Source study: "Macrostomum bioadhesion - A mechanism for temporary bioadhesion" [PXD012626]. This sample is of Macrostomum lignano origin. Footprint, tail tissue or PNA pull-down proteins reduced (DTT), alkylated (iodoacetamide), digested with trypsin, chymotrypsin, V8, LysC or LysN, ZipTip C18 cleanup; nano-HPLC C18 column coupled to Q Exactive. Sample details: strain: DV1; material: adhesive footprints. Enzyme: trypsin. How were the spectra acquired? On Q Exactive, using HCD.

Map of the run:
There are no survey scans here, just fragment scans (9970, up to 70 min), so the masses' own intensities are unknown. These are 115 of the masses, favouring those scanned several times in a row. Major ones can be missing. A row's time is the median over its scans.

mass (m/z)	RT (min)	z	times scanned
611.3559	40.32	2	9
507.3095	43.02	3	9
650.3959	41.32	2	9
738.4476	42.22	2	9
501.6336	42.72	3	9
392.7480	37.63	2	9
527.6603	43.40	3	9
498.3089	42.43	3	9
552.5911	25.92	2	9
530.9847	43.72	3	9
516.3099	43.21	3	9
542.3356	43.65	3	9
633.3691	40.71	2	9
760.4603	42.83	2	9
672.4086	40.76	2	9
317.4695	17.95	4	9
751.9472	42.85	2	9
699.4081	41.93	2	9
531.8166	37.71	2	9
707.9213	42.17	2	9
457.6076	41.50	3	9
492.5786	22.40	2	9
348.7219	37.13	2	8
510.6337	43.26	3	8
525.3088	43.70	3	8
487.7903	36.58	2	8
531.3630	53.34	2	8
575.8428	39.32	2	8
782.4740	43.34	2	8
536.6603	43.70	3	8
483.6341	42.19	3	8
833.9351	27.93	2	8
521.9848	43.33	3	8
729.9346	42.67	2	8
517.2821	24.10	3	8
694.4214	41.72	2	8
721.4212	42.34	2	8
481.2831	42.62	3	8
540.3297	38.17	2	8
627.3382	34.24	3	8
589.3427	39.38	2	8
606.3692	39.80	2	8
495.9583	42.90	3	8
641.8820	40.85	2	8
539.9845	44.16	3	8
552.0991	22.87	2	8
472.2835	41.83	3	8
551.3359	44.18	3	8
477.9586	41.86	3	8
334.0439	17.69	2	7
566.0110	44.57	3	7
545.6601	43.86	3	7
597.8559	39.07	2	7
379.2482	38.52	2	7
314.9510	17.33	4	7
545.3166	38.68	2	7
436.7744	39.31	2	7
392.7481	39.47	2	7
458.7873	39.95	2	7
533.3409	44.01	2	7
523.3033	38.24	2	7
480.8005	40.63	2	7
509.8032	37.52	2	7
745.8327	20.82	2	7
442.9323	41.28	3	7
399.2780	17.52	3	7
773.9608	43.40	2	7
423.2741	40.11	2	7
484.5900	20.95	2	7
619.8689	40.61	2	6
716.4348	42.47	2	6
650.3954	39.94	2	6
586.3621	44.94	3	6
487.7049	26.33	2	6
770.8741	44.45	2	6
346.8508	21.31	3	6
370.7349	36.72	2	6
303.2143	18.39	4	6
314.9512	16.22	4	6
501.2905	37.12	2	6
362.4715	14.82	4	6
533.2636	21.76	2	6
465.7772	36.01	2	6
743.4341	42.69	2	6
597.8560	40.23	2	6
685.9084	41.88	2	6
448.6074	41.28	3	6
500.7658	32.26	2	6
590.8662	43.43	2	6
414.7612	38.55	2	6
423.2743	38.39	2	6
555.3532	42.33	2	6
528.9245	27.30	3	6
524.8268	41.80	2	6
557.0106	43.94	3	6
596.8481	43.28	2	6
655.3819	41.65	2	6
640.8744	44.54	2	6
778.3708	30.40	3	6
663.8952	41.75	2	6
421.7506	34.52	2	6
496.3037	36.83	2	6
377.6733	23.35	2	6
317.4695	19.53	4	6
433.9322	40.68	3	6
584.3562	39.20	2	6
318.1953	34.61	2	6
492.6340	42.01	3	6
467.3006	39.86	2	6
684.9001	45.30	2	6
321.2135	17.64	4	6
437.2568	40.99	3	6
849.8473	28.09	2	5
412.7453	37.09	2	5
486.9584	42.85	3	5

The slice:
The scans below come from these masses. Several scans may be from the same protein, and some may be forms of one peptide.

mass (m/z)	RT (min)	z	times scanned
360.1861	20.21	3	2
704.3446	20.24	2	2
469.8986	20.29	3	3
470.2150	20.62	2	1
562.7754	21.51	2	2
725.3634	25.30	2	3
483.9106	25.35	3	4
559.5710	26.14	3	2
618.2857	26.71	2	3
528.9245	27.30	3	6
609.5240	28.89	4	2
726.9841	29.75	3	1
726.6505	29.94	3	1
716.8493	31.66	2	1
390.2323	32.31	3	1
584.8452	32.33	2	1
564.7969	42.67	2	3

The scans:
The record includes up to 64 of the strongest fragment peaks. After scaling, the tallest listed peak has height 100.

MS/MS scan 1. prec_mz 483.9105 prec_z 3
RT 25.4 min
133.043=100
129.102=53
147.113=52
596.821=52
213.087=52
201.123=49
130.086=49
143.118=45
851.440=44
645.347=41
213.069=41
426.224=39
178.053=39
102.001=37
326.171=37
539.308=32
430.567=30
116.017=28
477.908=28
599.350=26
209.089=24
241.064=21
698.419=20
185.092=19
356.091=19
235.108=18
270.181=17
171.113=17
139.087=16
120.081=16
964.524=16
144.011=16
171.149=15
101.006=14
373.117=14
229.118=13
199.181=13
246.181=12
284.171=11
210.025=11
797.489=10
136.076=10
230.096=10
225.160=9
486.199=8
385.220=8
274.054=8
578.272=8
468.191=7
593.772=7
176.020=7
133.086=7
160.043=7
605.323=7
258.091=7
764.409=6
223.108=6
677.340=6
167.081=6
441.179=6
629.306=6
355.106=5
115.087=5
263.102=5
Potential peptides:
1) C(cam)PDLISTRTC(cam)VK [0.99]
Protein: GON domain-containing protein (A0A1I8G1P9)
Matched peaks:
129.102  y1-H2O
130.086  y1-NH3
133.043  a1
147.113  y1
230.096  a2
246.181  y2
258.091  b2
326.171  int PDL
355.106  b3-H2O
373.117  b3
426.224  y7^2
430.567  y11^3
468.191  b4-H2O
477.908  p-H2O^3
486.199  b4
539.308  y9^2
593.772  b10-H2O^2
596.821  y10^2
645.347  y11^2
764.409  y6
851.440  y7
964.524  y8
Looks chimeric with: GLVVTITHK/2 at m/z 484.30, with b2 171.113, b3 270.181, y2 284.171, y3 385.220, y5 599.350, y6 698.419, y7 797.489

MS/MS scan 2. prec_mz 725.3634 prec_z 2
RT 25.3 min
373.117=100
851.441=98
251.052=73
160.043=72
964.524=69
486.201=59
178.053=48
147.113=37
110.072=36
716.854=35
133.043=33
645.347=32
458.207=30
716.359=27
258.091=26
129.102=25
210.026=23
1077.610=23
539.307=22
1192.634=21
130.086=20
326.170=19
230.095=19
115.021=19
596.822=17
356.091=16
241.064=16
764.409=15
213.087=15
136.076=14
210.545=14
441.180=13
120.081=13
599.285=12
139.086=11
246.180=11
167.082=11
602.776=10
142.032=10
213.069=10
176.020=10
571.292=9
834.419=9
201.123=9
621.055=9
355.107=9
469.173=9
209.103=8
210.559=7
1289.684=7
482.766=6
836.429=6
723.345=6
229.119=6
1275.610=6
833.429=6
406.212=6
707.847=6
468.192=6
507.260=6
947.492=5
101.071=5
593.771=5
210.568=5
Same neutral mass as scan 1, in a different charge state and at about the same time. Recurring here: scan 1's y1, y2, y6, y7, y8, y9^2, y10^2 and y11^2.
Potential peptides:
1) C(cam)PDLISTRTC(cam)VK [0.99]
Protein: GON domain-containing protein (A0A1I8G1P9)
Matched peaks:
129.102  y1-H2O
130.086  y1-NH3
133.043  a1
147.113  y1
201.123  int IS
213.087  int PD
229.119  int DL
230.095  a2
246.180  y2
258.091  b2
326.170  int PDL
355.107  b3-H2O
373.117  b3
406.212  y3
458.207  a4
468.192  b4-H2O
482.766  y8^2
486.201  b4
507.260  y4
539.307  y9^2
571.292  a5
593.771  b10-H2O^2
596.822  y10^2
599.285  b5
602.776  b10^2
645.347  y11^2
716.359  p-H2O^2
716.854  p-NH3^2
764.409  y6
833.429  y7-H2O
834.419  y7-NH3
851.441  y7
947.492  y8-NH3
964.524  y8
1077.610  y9
1192.634  y10
1289.684  y11

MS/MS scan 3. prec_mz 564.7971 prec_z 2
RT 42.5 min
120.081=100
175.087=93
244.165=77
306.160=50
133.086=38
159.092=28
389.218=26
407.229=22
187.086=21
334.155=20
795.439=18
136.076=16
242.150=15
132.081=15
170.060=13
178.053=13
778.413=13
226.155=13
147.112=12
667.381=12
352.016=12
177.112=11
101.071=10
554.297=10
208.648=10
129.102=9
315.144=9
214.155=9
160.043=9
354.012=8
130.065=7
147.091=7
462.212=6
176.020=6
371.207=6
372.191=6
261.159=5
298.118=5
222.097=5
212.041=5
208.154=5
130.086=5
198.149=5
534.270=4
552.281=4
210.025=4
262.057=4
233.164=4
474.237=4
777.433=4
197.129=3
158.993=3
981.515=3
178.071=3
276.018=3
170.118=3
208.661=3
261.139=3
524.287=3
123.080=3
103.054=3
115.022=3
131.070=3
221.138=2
Potential peptides:
1) FWQIFYPK [0.99]
Protein: GON domain-containing protein (A0A1I8G1P9)
Matched peaks:
101.071  imm Q
120.081  imm F
129.102  y1-H2O
130.086  y1-NH3
136.076  imm Y
147.112  y1
159.092  imm W
214.155  int QI-CO
226.155  y2-H2O
233.164  int IF-CO
242.150  int QI
244.165  y2
261.159  int IF
306.160  a2
315.144  int WQ
334.155  b2
389.218  y3-H2O
407.229  y3
462.212  b3
552.281  int QIFY
554.297  y4
667.381  y5
778.413  y6-NH3
795.439  y6
981.515  y7

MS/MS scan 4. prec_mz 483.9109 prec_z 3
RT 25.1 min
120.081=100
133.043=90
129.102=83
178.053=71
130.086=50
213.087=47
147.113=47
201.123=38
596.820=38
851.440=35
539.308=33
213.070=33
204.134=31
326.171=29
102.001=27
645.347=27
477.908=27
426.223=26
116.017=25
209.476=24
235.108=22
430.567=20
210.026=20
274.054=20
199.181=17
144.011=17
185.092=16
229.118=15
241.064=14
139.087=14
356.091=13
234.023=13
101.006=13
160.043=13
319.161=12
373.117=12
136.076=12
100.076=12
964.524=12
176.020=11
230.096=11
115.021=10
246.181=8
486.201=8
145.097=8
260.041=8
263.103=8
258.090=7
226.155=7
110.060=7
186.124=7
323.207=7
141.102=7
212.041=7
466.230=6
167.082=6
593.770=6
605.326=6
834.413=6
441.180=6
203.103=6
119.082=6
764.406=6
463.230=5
Same precursor as scan 1 and at about the same time. The peaks in common include that scan's y6, y7, y7^2, y8, y9^2, y10^2, y11^2 and y11^3.
Potential peptides:
1) C(cam)PDLISTRTC(cam)VK [0.99]
Protein: GON domain-containing protein (A0A1I8G1P9)
Matched peaks:
129.102  y1-H2O
130.086  y1-NH3
133.043  a1
147.113  y1
230.096  a2
246.181  y2
258.090  b2
326.171  int PDL
373.117  b3
426.223  y7^2
430.567  y11^3
463.230  b8-H2O^2
477.908  p-H2O^3
486.201  b4
539.308  y9^2
593.770  b10-H2O^2
596.820  y10^2
645.347  y11^2
764.406  y6
834.413  y7-NH3
851.440  y7
964.524  y8

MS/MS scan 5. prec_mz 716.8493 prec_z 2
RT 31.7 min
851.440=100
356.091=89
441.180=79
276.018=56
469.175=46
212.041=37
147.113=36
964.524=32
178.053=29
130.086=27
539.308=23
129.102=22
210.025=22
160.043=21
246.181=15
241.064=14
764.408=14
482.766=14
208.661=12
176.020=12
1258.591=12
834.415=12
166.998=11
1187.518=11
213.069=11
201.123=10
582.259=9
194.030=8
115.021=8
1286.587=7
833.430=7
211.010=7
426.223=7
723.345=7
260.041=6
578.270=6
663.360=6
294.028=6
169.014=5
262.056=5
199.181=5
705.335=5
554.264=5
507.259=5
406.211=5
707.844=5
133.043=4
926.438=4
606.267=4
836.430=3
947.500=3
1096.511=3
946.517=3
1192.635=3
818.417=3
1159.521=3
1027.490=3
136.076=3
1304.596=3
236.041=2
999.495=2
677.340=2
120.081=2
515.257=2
Compared with scan 1, the neutral mass is about 17.03 Da lighter. The peaks in common include scan 1's y1, y2, y6, y7, y7^2, y8 and y9^2. Moved by the same mass: scan 1's b2 to 241.064, b3 to 356.091, b4 to 469.175.
Potential peptides:
1) C(pyrocam)PDLISTRTC(cam)VK [0.75]
Protein: GON domain-containing protein (A0A1I8G1P9), if the peptide is right
Matched peaks:
129.102  y1-H2O
130.086  y1-NH3
133.043  imm C(cam)
147.113  y1
201.123  int IS
213.069  a2
241.064  b2
246.181  y2
356.091  b3
406.211  y3
426.223  y7^2
441.180  a4
469.175  b4
482.766  y8^2
507.259  y4
539.308  y9^2
554.264  a5
582.259  b5
663.360  y5
707.844  p-H2O^2
764.408  y6
833.430  y7-H2O
834.415  y7-NH3
851.440  y7
926.438  b8
946.517  y8-H2O
947.500  y8-NH3
964.524  y8
999.495  a9
1027.490  b9
1159.521  a10
1187.518  b10
1192.635  y10
1258.591  a11
1286.587  b11

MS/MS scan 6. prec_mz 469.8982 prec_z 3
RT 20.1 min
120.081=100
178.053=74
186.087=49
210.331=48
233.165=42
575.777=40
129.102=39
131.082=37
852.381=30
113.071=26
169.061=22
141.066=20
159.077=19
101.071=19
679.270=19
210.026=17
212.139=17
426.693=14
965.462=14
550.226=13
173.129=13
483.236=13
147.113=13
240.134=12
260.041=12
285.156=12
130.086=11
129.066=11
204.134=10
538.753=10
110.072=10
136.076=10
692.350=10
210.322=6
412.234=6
Potential peptides:
1) GTVGQIC(cam)ARTC(cam)GK [0.99]
Protein: GON domain-containing protein (A0A1I8G1P9)
Matched peaks:
101.071  imm Q
129.102  y1-H2O
130.086  y1-NH3
131.082  a2
141.066  b2-H2O
147.113  y1
159.077  b2
204.134  y2
240.134  b3-H2O
285.156  int VGQ
426.693  y7^2
483.236  y8^2
538.753  y9-NH3^2
575.777  y10^2
692.350  y6
852.381  y7
965.462  y8

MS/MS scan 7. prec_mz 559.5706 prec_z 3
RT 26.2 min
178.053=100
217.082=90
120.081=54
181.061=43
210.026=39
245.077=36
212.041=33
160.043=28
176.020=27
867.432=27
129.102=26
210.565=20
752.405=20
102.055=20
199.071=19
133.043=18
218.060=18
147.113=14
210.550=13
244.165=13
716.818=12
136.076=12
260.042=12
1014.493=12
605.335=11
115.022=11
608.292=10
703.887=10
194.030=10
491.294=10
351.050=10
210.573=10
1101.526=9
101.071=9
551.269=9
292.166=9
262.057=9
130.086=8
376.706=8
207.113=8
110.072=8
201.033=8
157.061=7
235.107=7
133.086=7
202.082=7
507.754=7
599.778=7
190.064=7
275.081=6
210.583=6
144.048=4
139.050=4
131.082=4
Potential peptides:
1) DEGC(cam)NSFDFNSRTK [0.99]
Protein: GON domain-containing protein (A0A1I8G1P9)
Matched peaks:
102.055  imm E
120.081  imm F
129.102  y1-H2O
130.086  y1-NH3
133.043  imm C(cam)
147.113  y1
217.082  a2
245.077  b2
376.706  y6^2
491.294  y4
507.754  y8^2
551.269  y9^2
599.778  y10-NH3^2
605.335  y5
608.292  y10^2
716.818  y12^2
752.405  y6
867.432  y7
1014.493  y8
1101.526  y9

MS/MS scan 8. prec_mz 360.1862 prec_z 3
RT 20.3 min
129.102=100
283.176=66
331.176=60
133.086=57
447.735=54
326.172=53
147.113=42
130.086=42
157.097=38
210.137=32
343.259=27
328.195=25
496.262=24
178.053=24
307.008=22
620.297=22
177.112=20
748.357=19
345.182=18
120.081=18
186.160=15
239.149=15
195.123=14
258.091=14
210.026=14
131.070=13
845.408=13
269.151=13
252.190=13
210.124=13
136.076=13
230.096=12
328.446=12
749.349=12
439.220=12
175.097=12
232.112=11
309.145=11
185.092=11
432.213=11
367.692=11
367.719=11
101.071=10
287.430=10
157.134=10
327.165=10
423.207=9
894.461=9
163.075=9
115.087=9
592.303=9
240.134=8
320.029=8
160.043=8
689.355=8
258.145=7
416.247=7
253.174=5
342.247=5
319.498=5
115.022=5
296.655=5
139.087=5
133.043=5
Potential peptides:
1) SPC(cam)VRGFQK [0.85]
Protein: GON domain-containing protein (A0A1I8G1P9)
Matched peaks:
101.071  imm Q
120.081  imm F
129.102  y1-H2O
130.086  y1-NH3
133.043  imm C(cam)
147.113  y1
157.097  a2
185.092  b2
240.134  y4^2
258.145  y2-NH3
331.176  y8^3
367.719  y6^2
439.220  y7-NH3^2
447.735  y7^2
496.262  y8^2
894.461  y7

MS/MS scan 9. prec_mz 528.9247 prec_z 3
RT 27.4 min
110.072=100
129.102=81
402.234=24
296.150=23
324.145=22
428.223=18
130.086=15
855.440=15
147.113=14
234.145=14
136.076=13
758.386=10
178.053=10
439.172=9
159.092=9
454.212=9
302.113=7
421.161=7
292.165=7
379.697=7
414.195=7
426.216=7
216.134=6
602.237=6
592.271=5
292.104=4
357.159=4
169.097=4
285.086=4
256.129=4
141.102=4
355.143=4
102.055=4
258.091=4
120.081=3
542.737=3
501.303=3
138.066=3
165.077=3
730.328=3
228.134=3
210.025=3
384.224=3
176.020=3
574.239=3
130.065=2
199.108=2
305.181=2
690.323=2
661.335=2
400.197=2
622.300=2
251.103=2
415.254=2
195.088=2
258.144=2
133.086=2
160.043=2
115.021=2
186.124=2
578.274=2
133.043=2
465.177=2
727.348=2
Potential peptides:
1) HWDYKPPC(cam)VPASK [0.99]
Protein: GON domain-containing protein (A0A1I8G1P9)
Matched peaks:
110.072  imm H
129.102  y1-H2O
130.086  y1-NH3
133.043  imm C(cam)
136.076  imm Y
141.102  int PA-CO
147.113  y1
159.092  imm W
169.097  int PA
216.134  y2-H2O
234.145  y2
256.129  int PAS
258.091  int PC(cam)
292.165  int YK
296.150  a2
302.113  int WD
305.181  y3
324.145  b2
355.143  int PPC(cam)
357.159  b5-NH3^2
379.697  y7^2
384.224  y4-H2O
402.234  y4
414.195  b6^2
421.161  b3-H2O
428.223  y8^2
439.172  b3
454.212  b7-NH3^2
465.177  int WDY
501.303  y5
542.737  b8^2
574.239  a4
592.271  b9^2
602.237  b4
622.300  int PPC(cam)VPA
661.335  y6
730.328  b5
758.386  y7
855.440  y8

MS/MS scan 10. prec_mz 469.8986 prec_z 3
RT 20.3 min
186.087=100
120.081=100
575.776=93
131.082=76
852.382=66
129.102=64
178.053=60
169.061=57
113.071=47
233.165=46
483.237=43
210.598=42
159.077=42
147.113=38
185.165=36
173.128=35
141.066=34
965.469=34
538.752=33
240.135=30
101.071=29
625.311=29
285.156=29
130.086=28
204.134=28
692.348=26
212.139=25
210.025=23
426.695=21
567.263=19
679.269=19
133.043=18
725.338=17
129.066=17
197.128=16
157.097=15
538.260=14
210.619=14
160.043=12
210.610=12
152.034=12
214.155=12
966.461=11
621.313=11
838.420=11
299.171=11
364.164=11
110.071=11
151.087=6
The same precursor as scan 6 and at about the same time. Shared peaks include scan 6's y1, y2, y6, y7, y7^2, y8, y8^2 and y10^2.
Potential peptides:
1) GTVGQIC(cam)ARTC(cam)GK [0.99]
Protein: GON domain-containing protein (A0A1I8G1P9)
Matched peaks:
101.071  imm Q
129.102  y1-H2O
130.086  y1-NH3
131.082  a2
133.043  imm C(cam)
141.066  b2-H2O
147.113  y1
157.097  int VG
159.077  b2
186.087  int GQ
204.134  y2
240.135  b3-H2O
285.156  int VGQ
299.171  int GQI
364.164  y3
426.695  y7^2
483.237  y8^2
538.260  y9-H2O^2
538.752  y9-NH3^2
567.263  y10-NH3^2
575.776  y10^2
621.313  y5
625.311  y11^2
692.348  y6
852.382  y7
965.469  y8

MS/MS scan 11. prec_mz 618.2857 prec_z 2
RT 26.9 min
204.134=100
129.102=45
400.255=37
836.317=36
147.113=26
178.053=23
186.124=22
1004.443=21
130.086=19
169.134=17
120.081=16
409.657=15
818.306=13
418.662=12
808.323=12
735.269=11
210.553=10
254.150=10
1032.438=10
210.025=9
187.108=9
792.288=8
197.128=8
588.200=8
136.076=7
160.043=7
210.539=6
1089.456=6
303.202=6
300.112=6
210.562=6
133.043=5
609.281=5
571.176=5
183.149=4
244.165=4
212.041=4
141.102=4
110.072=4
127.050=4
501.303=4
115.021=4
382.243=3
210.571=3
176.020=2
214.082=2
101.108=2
Potential peptides:
1) C(pyrocam)RC(cam)GAFTPVGK [0.75]
Protein: GON domain-containing protein (A0A1I8G1P9), if the peptide is right
Matched peaks:
101.108  imm K
120.081  imm F
129.102  y1-H2O
130.086  y1-NH3
133.043  imm C(cam)
147.113  y1
169.134  int PV-CO
186.124  y2-H2O
187.108  y2-NH3
197.128  int PV
204.134  y2
254.150  int PVG
300.112  b2
303.202  y3
382.243  y4-H2O
400.255  y4
409.657  b7-H2O^2
418.662  b7^2
501.303  y5
571.176  b5-NH3
588.200  b5
609.281  p-H2O^2
735.269  b6
808.323  a7
818.306  b7-H2O
836.317  b7
1004.443  a9
1032.438  b9
1089.456  b10

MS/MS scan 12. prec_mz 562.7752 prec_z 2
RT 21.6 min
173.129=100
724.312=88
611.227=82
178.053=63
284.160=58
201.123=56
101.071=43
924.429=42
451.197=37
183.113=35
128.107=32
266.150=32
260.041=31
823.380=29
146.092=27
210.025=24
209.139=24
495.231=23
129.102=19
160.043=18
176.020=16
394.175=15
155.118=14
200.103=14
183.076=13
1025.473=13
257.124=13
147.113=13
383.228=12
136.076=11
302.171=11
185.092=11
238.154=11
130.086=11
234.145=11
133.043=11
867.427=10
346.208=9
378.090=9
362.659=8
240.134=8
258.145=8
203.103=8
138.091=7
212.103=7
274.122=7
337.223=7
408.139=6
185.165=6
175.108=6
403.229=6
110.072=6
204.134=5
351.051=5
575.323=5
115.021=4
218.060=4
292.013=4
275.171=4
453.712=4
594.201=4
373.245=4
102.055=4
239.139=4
Potential peptides:
1) VTTVIC(cam)GC(cam)SK [0.99]
Protein: GON domain-containing protein (A0A1I8G1P9)
Matched peaks:
129.102  y1-H2O
130.086  y1-NH3
133.043  imm C(cam)
147.113  y1
173.129  a2
175.108  int TT-CO
183.113  b2-H2O
185.092  int TT-H2O
201.123  b2
203.103  int TT
218.060  int C(cam)G
234.145  y2
274.122  int IC(cam)
284.160  b3-H2O
302.171  b3
362.659  y6^2
378.090  int C(cam)GC(cam)
383.228  b4-H2O
394.175  y3
451.197  y4
453.712  y8-H2O^2
594.201  y5-NH3
611.227  y5
724.312  y6
823.380  y7
924.429  y8
1025.473  y9

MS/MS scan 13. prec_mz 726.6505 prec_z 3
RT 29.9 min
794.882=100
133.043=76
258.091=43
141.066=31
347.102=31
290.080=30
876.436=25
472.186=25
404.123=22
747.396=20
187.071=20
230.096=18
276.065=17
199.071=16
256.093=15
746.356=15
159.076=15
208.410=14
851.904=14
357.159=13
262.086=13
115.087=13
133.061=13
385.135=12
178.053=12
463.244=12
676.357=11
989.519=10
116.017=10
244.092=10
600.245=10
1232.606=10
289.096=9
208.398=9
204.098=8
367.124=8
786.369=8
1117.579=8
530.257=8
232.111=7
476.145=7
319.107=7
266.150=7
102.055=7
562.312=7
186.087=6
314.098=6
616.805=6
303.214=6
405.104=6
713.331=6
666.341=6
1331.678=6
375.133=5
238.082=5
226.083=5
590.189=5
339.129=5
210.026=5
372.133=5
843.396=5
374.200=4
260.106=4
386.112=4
Potential peptides:
1) ADC(cam)ENPC(cam)VDQIEANVC(cam)RK [0.99]
Protein: GON domain-containing protein (A0A1I8G1P9)
Matched peaks:
102.055  imm E
133.043  imm C(cam)
159.076  a2
187.071  b2
303.214  y2
319.107  a3
347.102  b3
357.159  int PC(cam)V
372.133  int NPC(cam)
374.200  y6^2
375.133  int C(cam)VD
386.112  int C(cam)EN-H2O
404.123  int C(cam)EN
405.104  int DC(cam)E
463.244  y3
472.186  int PC(cam)VD
476.145  b4
562.312  y4
590.189  b5
600.245  int PC(cam)VDQ
616.805  y10^2
666.341  y11^2
676.357  y5
713.331  int PC(cam)VDQI
746.356  y12^2
747.396  y6
786.369  y13-NH3^2
794.882  y13^2
843.396  y14-NH3^2
851.904  y14^2
876.436  y7
989.519  y8
1117.579  y9
1232.606  y10
1331.678  y11

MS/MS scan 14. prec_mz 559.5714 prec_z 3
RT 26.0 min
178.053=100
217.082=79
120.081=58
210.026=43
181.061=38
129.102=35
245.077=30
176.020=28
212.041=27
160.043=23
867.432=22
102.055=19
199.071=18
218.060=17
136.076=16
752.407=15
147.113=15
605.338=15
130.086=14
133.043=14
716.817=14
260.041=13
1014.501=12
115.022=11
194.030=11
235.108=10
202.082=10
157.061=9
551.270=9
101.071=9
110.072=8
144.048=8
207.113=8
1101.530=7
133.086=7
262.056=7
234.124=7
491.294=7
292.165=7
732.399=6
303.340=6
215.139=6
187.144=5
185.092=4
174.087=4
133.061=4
The same precursor as scan 7 and at about the same time. The peaks in common include scan 7's y4, y5, y6, y7, y8, y9, y9^2 and y12^2.
Potential peptides:
1) DEGC(cam)NSFDFNSRTK [0.99]
Protein: GON domain-containing protein (A0A1I8G1P9)
Matched peaks:
102.055  imm E
120.081  imm F
129.102  y1-H2O
130.086  y1-NH3
133.043  imm C(cam)
147.113  y1
217.082  a2
245.077  b2
491.294  y4
551.270  y9^2
605.338  y5
716.817  y12^2
752.407  y6
867.432  y7
1014.501  y8
1101.530  y9

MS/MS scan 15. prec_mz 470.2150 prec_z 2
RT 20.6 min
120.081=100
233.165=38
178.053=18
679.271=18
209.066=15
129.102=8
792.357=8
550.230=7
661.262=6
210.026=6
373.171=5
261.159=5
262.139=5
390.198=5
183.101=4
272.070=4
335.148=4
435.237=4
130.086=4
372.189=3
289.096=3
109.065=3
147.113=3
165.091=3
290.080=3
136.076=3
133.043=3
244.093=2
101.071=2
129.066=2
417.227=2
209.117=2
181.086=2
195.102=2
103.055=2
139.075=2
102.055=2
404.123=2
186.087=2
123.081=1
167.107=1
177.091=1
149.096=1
Potential peptides:
1) FLEC(cam)QDK [0.99]
Protein: GON domain-containing protein (A0A1I8G1P9)
Matched peaks:
101.071  imm Q
102.055  imm E
120.081  imm F
129.102  y1-H2O
130.086  y1-NH3
133.043  imm C(cam)
147.113  y1
233.165  a2
244.093  int QD
261.159  b2
262.139  y2
272.070  int EC(cam)-H2O
289.096  int C(cam)Q
290.080  int EC(cam)
372.189  b3-H2O
373.171  y3-NH3
390.198  b3
404.123  int C(cam)QD
550.230  b4
661.262  b5-NH3
679.271  y5
792.357  y6

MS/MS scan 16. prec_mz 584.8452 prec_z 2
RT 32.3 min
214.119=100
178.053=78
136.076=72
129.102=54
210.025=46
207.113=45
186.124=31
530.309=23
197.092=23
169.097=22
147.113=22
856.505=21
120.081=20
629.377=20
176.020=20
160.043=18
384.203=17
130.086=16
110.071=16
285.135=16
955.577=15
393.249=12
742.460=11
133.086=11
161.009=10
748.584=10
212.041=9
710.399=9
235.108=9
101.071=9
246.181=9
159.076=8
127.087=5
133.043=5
Potential peptides:
1) VNVNIVHFVK [0.99]
Protein: GON domain-containing protein (A0A1I8G1P9)
Matched peaks:
110.071  imm H
120.081  imm F
129.102  y1-H2O
130.086  y1-NH3
147.113  y1
186.124  a2
197.092  b2-NH3
214.119  b2
246.181  y2
285.135  int HF
384.203  int VHF
393.249  y3
530.309  y4
629.377  y5
742.460  y6
856.505  y7
955.577  y8

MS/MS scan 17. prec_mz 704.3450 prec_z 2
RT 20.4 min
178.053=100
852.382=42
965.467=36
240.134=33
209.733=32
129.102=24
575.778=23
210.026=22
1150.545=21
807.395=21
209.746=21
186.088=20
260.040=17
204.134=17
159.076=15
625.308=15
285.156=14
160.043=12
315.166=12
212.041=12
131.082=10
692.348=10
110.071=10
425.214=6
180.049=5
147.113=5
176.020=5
Same neutral mass as scan 10, in a different charge state and at about the same time. Shared peaks include scan 10's b2, y1, y2, y6, y7, y8, y10^2 and y11^2.
Potential peptides:
1) GTVGQIC(cam)ARTC(cam)GK [0.99]
Protein: GON domain-containing protein (A0A1I8G1P9)
Matched peaks:
129.102  y1-H2O
131.082  a2
147.113  y1
159.076  b2
186.088  int GQ
204.134  y2
240.134  b3-H2O
285.156  int VGQ
315.166  b4
425.214  b5-H2O
575.778  y10^2
625.308  y11^2
692.348  y6
852.382  y7
965.467  y8
1150.545  y10

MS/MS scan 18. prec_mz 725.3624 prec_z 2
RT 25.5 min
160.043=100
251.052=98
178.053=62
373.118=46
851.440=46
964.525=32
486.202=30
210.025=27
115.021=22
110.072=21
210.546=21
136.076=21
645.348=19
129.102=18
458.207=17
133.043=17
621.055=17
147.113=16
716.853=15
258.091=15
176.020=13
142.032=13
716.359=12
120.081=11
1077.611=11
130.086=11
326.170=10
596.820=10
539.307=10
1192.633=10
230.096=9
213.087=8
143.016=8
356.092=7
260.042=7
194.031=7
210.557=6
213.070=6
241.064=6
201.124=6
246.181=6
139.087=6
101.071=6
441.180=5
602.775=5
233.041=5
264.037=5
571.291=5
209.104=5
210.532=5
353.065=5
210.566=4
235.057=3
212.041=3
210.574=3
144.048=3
The same neutral mass as scan 1, in a different charge state and at about the same time. The peaks in common include that scan's b4, y1, y2, y7, y8, y9^2, y10^2 and y11^2.
Potential peptides:
1) C(cam)PDLISTRTC(cam)VK [0.99]
Protein: GON domain-containing protein (A0A1I8G1P9)
Matched peaks:
129.102  y1-H2O
130.086  y1-NH3
133.043  a1
147.113  y1
230.096  a2
246.181  y2
258.091  b2
326.170  int PDL
373.118  b3
458.207  a4
486.202  b4
539.307  y9^2
596.820  y10^2
602.775  b10^2
645.348  y11^2
716.359  p-H2O^2
716.853  p-NH3^2
851.440  y7
964.525  y8
1077.611  y9
1192.633  y10

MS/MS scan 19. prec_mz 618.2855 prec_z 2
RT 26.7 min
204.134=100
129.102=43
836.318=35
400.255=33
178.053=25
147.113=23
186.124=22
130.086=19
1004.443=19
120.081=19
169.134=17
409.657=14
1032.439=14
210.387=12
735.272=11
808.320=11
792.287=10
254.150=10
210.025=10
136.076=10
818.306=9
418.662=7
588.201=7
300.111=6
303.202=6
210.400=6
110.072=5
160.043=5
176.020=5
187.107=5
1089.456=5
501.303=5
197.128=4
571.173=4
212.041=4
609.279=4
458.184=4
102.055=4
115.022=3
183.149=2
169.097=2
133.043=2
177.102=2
Potential peptides:
1) C(pyrocam)RC(cam)GAFTPVGK [0.75]
Protein: GON domain-containing protein (A0A1I8G1P9), if the peptide is right
Matched peaks:
120.081  imm F
129.102  y1-H2O
130.086  y1-NH3
133.043  imm C(cam)
147.113  y1
169.134  int PV-CO
186.124  y2-H2O
187.107  y2-NH3
197.128  int PV
204.134  y2
254.150  int PVG
300.111  b2
303.202  y3
400.255  y4
409.657  b7-H2O^2
418.662  b7^2
458.184  b8-H2O^2
501.303  y5
571.173  b5-NH3
588.201  b5
609.279  p-H2O^2
735.272  b6
808.320  a7
818.306  b7-H2O
836.318  b7
1004.443  a9
1032.439  b9
1089.456  b10

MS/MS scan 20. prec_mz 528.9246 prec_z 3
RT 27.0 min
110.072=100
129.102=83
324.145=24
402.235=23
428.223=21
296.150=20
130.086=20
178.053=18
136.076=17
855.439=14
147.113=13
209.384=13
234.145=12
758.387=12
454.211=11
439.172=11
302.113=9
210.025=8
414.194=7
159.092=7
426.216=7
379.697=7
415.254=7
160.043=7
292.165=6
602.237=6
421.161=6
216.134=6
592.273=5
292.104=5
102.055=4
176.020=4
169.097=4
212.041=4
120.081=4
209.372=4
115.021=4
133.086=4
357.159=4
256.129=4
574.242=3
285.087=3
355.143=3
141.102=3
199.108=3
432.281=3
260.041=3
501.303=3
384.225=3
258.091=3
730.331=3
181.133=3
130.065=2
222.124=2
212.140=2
Same precursor as scan 9 and at about the same time. Shared peaks include that scan's y1, y2, y4, y5, y7, y7^2, y8 and y8^2.
Potential peptides:
1) HWDYKPPC(cam)VPASK [0.99]
Protein: GON domain-containing protein (A0A1I8G1P9)
Matched peaks:
110.072  imm H
129.102  y1-H2O
130.086  y1-NH3
136.076  imm Y
141.102  int PA-CO
147.113  y1
159.092  imm W
169.097  int PA
216.134  y2-H2O
234.145  y2
256.129  int PAS
258.091  int PC(cam)
292.165  int YK
296.150  a2
302.113  int WD
324.145  b2
355.143  int PPC(cam)
357.159  b5-NH3^2
379.697  y7^2
384.225  y4-H2O
402.235  y4
414.194  b6^2
421.161  b3-H2O
428.223  y8^2
439.172  b3
454.211  b7-NH3^2
501.303  y5
574.242  a4
592.273  b9^2
602.237  b4
730.331  b5
758.387  y7
855.439  y8

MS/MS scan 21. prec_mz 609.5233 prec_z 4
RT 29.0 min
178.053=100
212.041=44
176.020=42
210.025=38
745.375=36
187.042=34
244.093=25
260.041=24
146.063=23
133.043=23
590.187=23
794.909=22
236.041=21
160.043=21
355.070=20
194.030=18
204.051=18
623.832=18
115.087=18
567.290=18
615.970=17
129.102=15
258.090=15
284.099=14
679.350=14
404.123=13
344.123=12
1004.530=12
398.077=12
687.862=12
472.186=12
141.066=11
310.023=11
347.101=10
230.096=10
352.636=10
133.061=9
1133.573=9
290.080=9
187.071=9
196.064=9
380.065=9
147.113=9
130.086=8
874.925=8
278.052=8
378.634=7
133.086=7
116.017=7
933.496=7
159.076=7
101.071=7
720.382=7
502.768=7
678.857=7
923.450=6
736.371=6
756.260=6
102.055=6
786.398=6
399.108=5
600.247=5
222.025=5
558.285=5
Compared with scan 13, the neutral mass is about 257.13 Da heavier. The peaks in common include that scan's b2, b3 and b5. Shifted by that mass, divided by the ion's charge: scan 13's y3 to 720.382 (y5 here), y5 to 933.496 (y7 here), y6 to 1004.530 (y8 here), y6^2 to 502.768 (y8^2 here), y7 to 1133.573 (y9 here).
Potential peptides:
1) ADC(cam)ENPC(cam)VDQIEANVC(cam)RKEK [0.99]
Protein: GON domain-containing protein (A0A1I8G1P9)
Matched peaks:
101.071  imm Q
102.055  imm E
129.102  y1-H2O
130.086  y1-NH3
133.043  imm C(cam)
147.113  y1
159.076  a2
187.071  b2
347.101  b3
404.123  int C(cam)EN
472.186  int PC(cam)VD
502.768  y8^2
558.285  y9-H2O^2
567.290  y9^2
590.187  b5
600.247  int PC(cam)VDQ
615.970  y15^3
623.832  y10^2
678.857  y11-H2O^2
679.350  y11-NH3^2
687.862  y11^2
720.382  y5
736.371  y12-H2O^2
745.375  y12^2
786.398  y13-NH3^2
794.909  y13^2
874.925  y14^2
923.450  y15^2
933.496  y7
1004.530  y8
1133.573  y9

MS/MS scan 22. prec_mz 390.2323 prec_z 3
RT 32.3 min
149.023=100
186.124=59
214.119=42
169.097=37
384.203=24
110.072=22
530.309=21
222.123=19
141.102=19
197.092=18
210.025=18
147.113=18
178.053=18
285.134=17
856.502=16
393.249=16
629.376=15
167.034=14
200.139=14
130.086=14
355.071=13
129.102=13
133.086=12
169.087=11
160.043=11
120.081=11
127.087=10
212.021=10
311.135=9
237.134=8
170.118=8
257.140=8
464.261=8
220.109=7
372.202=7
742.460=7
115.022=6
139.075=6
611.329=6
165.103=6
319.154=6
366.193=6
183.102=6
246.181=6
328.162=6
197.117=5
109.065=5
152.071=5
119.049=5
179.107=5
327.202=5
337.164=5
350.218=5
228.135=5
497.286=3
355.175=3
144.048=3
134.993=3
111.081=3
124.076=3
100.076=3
Same neutral mass as scan 16, in a different charge state and at about the same time. The peaks in common include that scan's b2, y1, y2, y3, y4, y5, y6 and y7.
Potential peptides:
1) VNVNIVHFVK [0.99]
Protein: GON domain-containing protein (A0A1I8G1P9)
Matched peaks:
110.072  imm H
120.081  imm F
129.102  y1-H2O
130.086  y1-NH3
147.113  y1
186.124  a2
197.092  b2-NH3
214.119  b2
246.181  y2
327.202  int VNI
328.162  int NVN
350.218  int IVH
384.203  int VHF
393.249  y3
464.261  int NIVH
497.286  int IVHF
530.309  y4
629.376  y5
742.460  y6
856.502  y7

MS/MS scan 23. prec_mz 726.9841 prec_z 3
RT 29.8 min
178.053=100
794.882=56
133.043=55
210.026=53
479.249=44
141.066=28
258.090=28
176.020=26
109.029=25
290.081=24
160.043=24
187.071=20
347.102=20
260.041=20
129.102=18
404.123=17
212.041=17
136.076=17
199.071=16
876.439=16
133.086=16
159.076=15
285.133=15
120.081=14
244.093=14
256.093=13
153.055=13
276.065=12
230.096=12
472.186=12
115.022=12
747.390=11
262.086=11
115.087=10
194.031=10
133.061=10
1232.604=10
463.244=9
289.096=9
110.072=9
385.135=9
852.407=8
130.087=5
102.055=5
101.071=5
Potential peptides:
1) ADC(cam)ENPC(cam)VDQIEANVC(cam)RK isolated at M+1 [0.90]
Protein: GON domain-containing protein (A0A1I8G1P9)
Matched peaks:
101.071  imm Q
102.055  imm E
129.102  y1-H2O
130.087  y1-NH3
133.043  imm C(cam)
159.076  a2
187.071  b2
347.102  b3
463.244  y3
747.390  y6
794.882  y13^2
876.439  y7
1232.604  y10

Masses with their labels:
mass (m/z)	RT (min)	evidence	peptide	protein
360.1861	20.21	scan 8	SPC(cam)VRGFQK	GON domain-containing protein (A0A1I8G1P9)
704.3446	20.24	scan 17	GTVGQIC(cam)ARTC(cam)GK	GON domain-containing protein (A0A1I8G1P9)
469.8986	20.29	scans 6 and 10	GTVGQIC(cam)ARTC(cam)GK	GON domain-containing protein (A0A1I8G1P9)
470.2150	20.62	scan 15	FLEC(cam)QDK	GON domain-containing protein (A0A1I8G1P9)
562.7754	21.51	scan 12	VTTVIC(cam)GC(cam)SK	GON domain-containing protein (A0A1I8G1P9)
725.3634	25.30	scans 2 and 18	C(cam)PDLISTRTC(cam)VK	GON domain-containing protein (A0A1I8G1P9)
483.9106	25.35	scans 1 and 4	C(cam)PDLISTRTC(cam)VK	GON domain-containing protein (A0A1I8G1P9)
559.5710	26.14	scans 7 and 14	DEGC(cam)NSFDFNSRTK	GON domain-containing protein (A0A1I8G1P9)
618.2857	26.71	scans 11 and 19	C(pyrocam)RC(cam)GAFTPVGK (uncertain)	GON domain-containing protein (A0A1I8G1P9), if the peptide is right
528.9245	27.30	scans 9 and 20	HWDYKPPC(cam)VPASK	GON domain-containing protein (A0A1I8G1P9)
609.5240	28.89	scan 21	ADC(cam)ENPC(cam)VDQIEANVC(cam)RKEK	GON domain-containing protein (A0A1I8G1P9)
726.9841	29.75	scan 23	ADC(cam)ENPC(cam)VDQIEANVC(cam)RK isolated at M+1	GON domain-containing protein (A0A1I8G1P9)
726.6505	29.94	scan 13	ADC(cam)ENPC(cam)VDQIEANVC(cam)RK	GON domain-containing protein (A0A1I8G1P9)
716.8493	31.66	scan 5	C(pyrocam)PDLISTRTC(cam)VK (uncertain)	GON domain-containing protein (A0A1I8G1P9), if the peptide is right
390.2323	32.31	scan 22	VNVNIVHFVK	GON domain-containing protein (A0A1I8G1P9)
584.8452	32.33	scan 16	VNVNIVHFVK	GON domain-containing protein (A0A1I8G1P9)
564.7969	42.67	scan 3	FWQIFYPK	GON domain-containing protein (A0A1I8G1P9)

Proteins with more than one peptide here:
- Scans 1, 2, 3, 4, 6, 7, 8, 9, 10, 12, 13, 14, 15, 16, 17, 18, 20, 21, 22 and 23: 11 peptides of GON domain-containing protein (A0A1I8G1P9). These scans cover residues 3088-3094, 3103-3110, 3219-3231, 3266-3275, 3328-3336, 3364-3375, 3389-3401, 3451-3464, 3490-3499 and 3555-3574 of its 4800 residues. Scans 5, 11 and 19 may belong here too.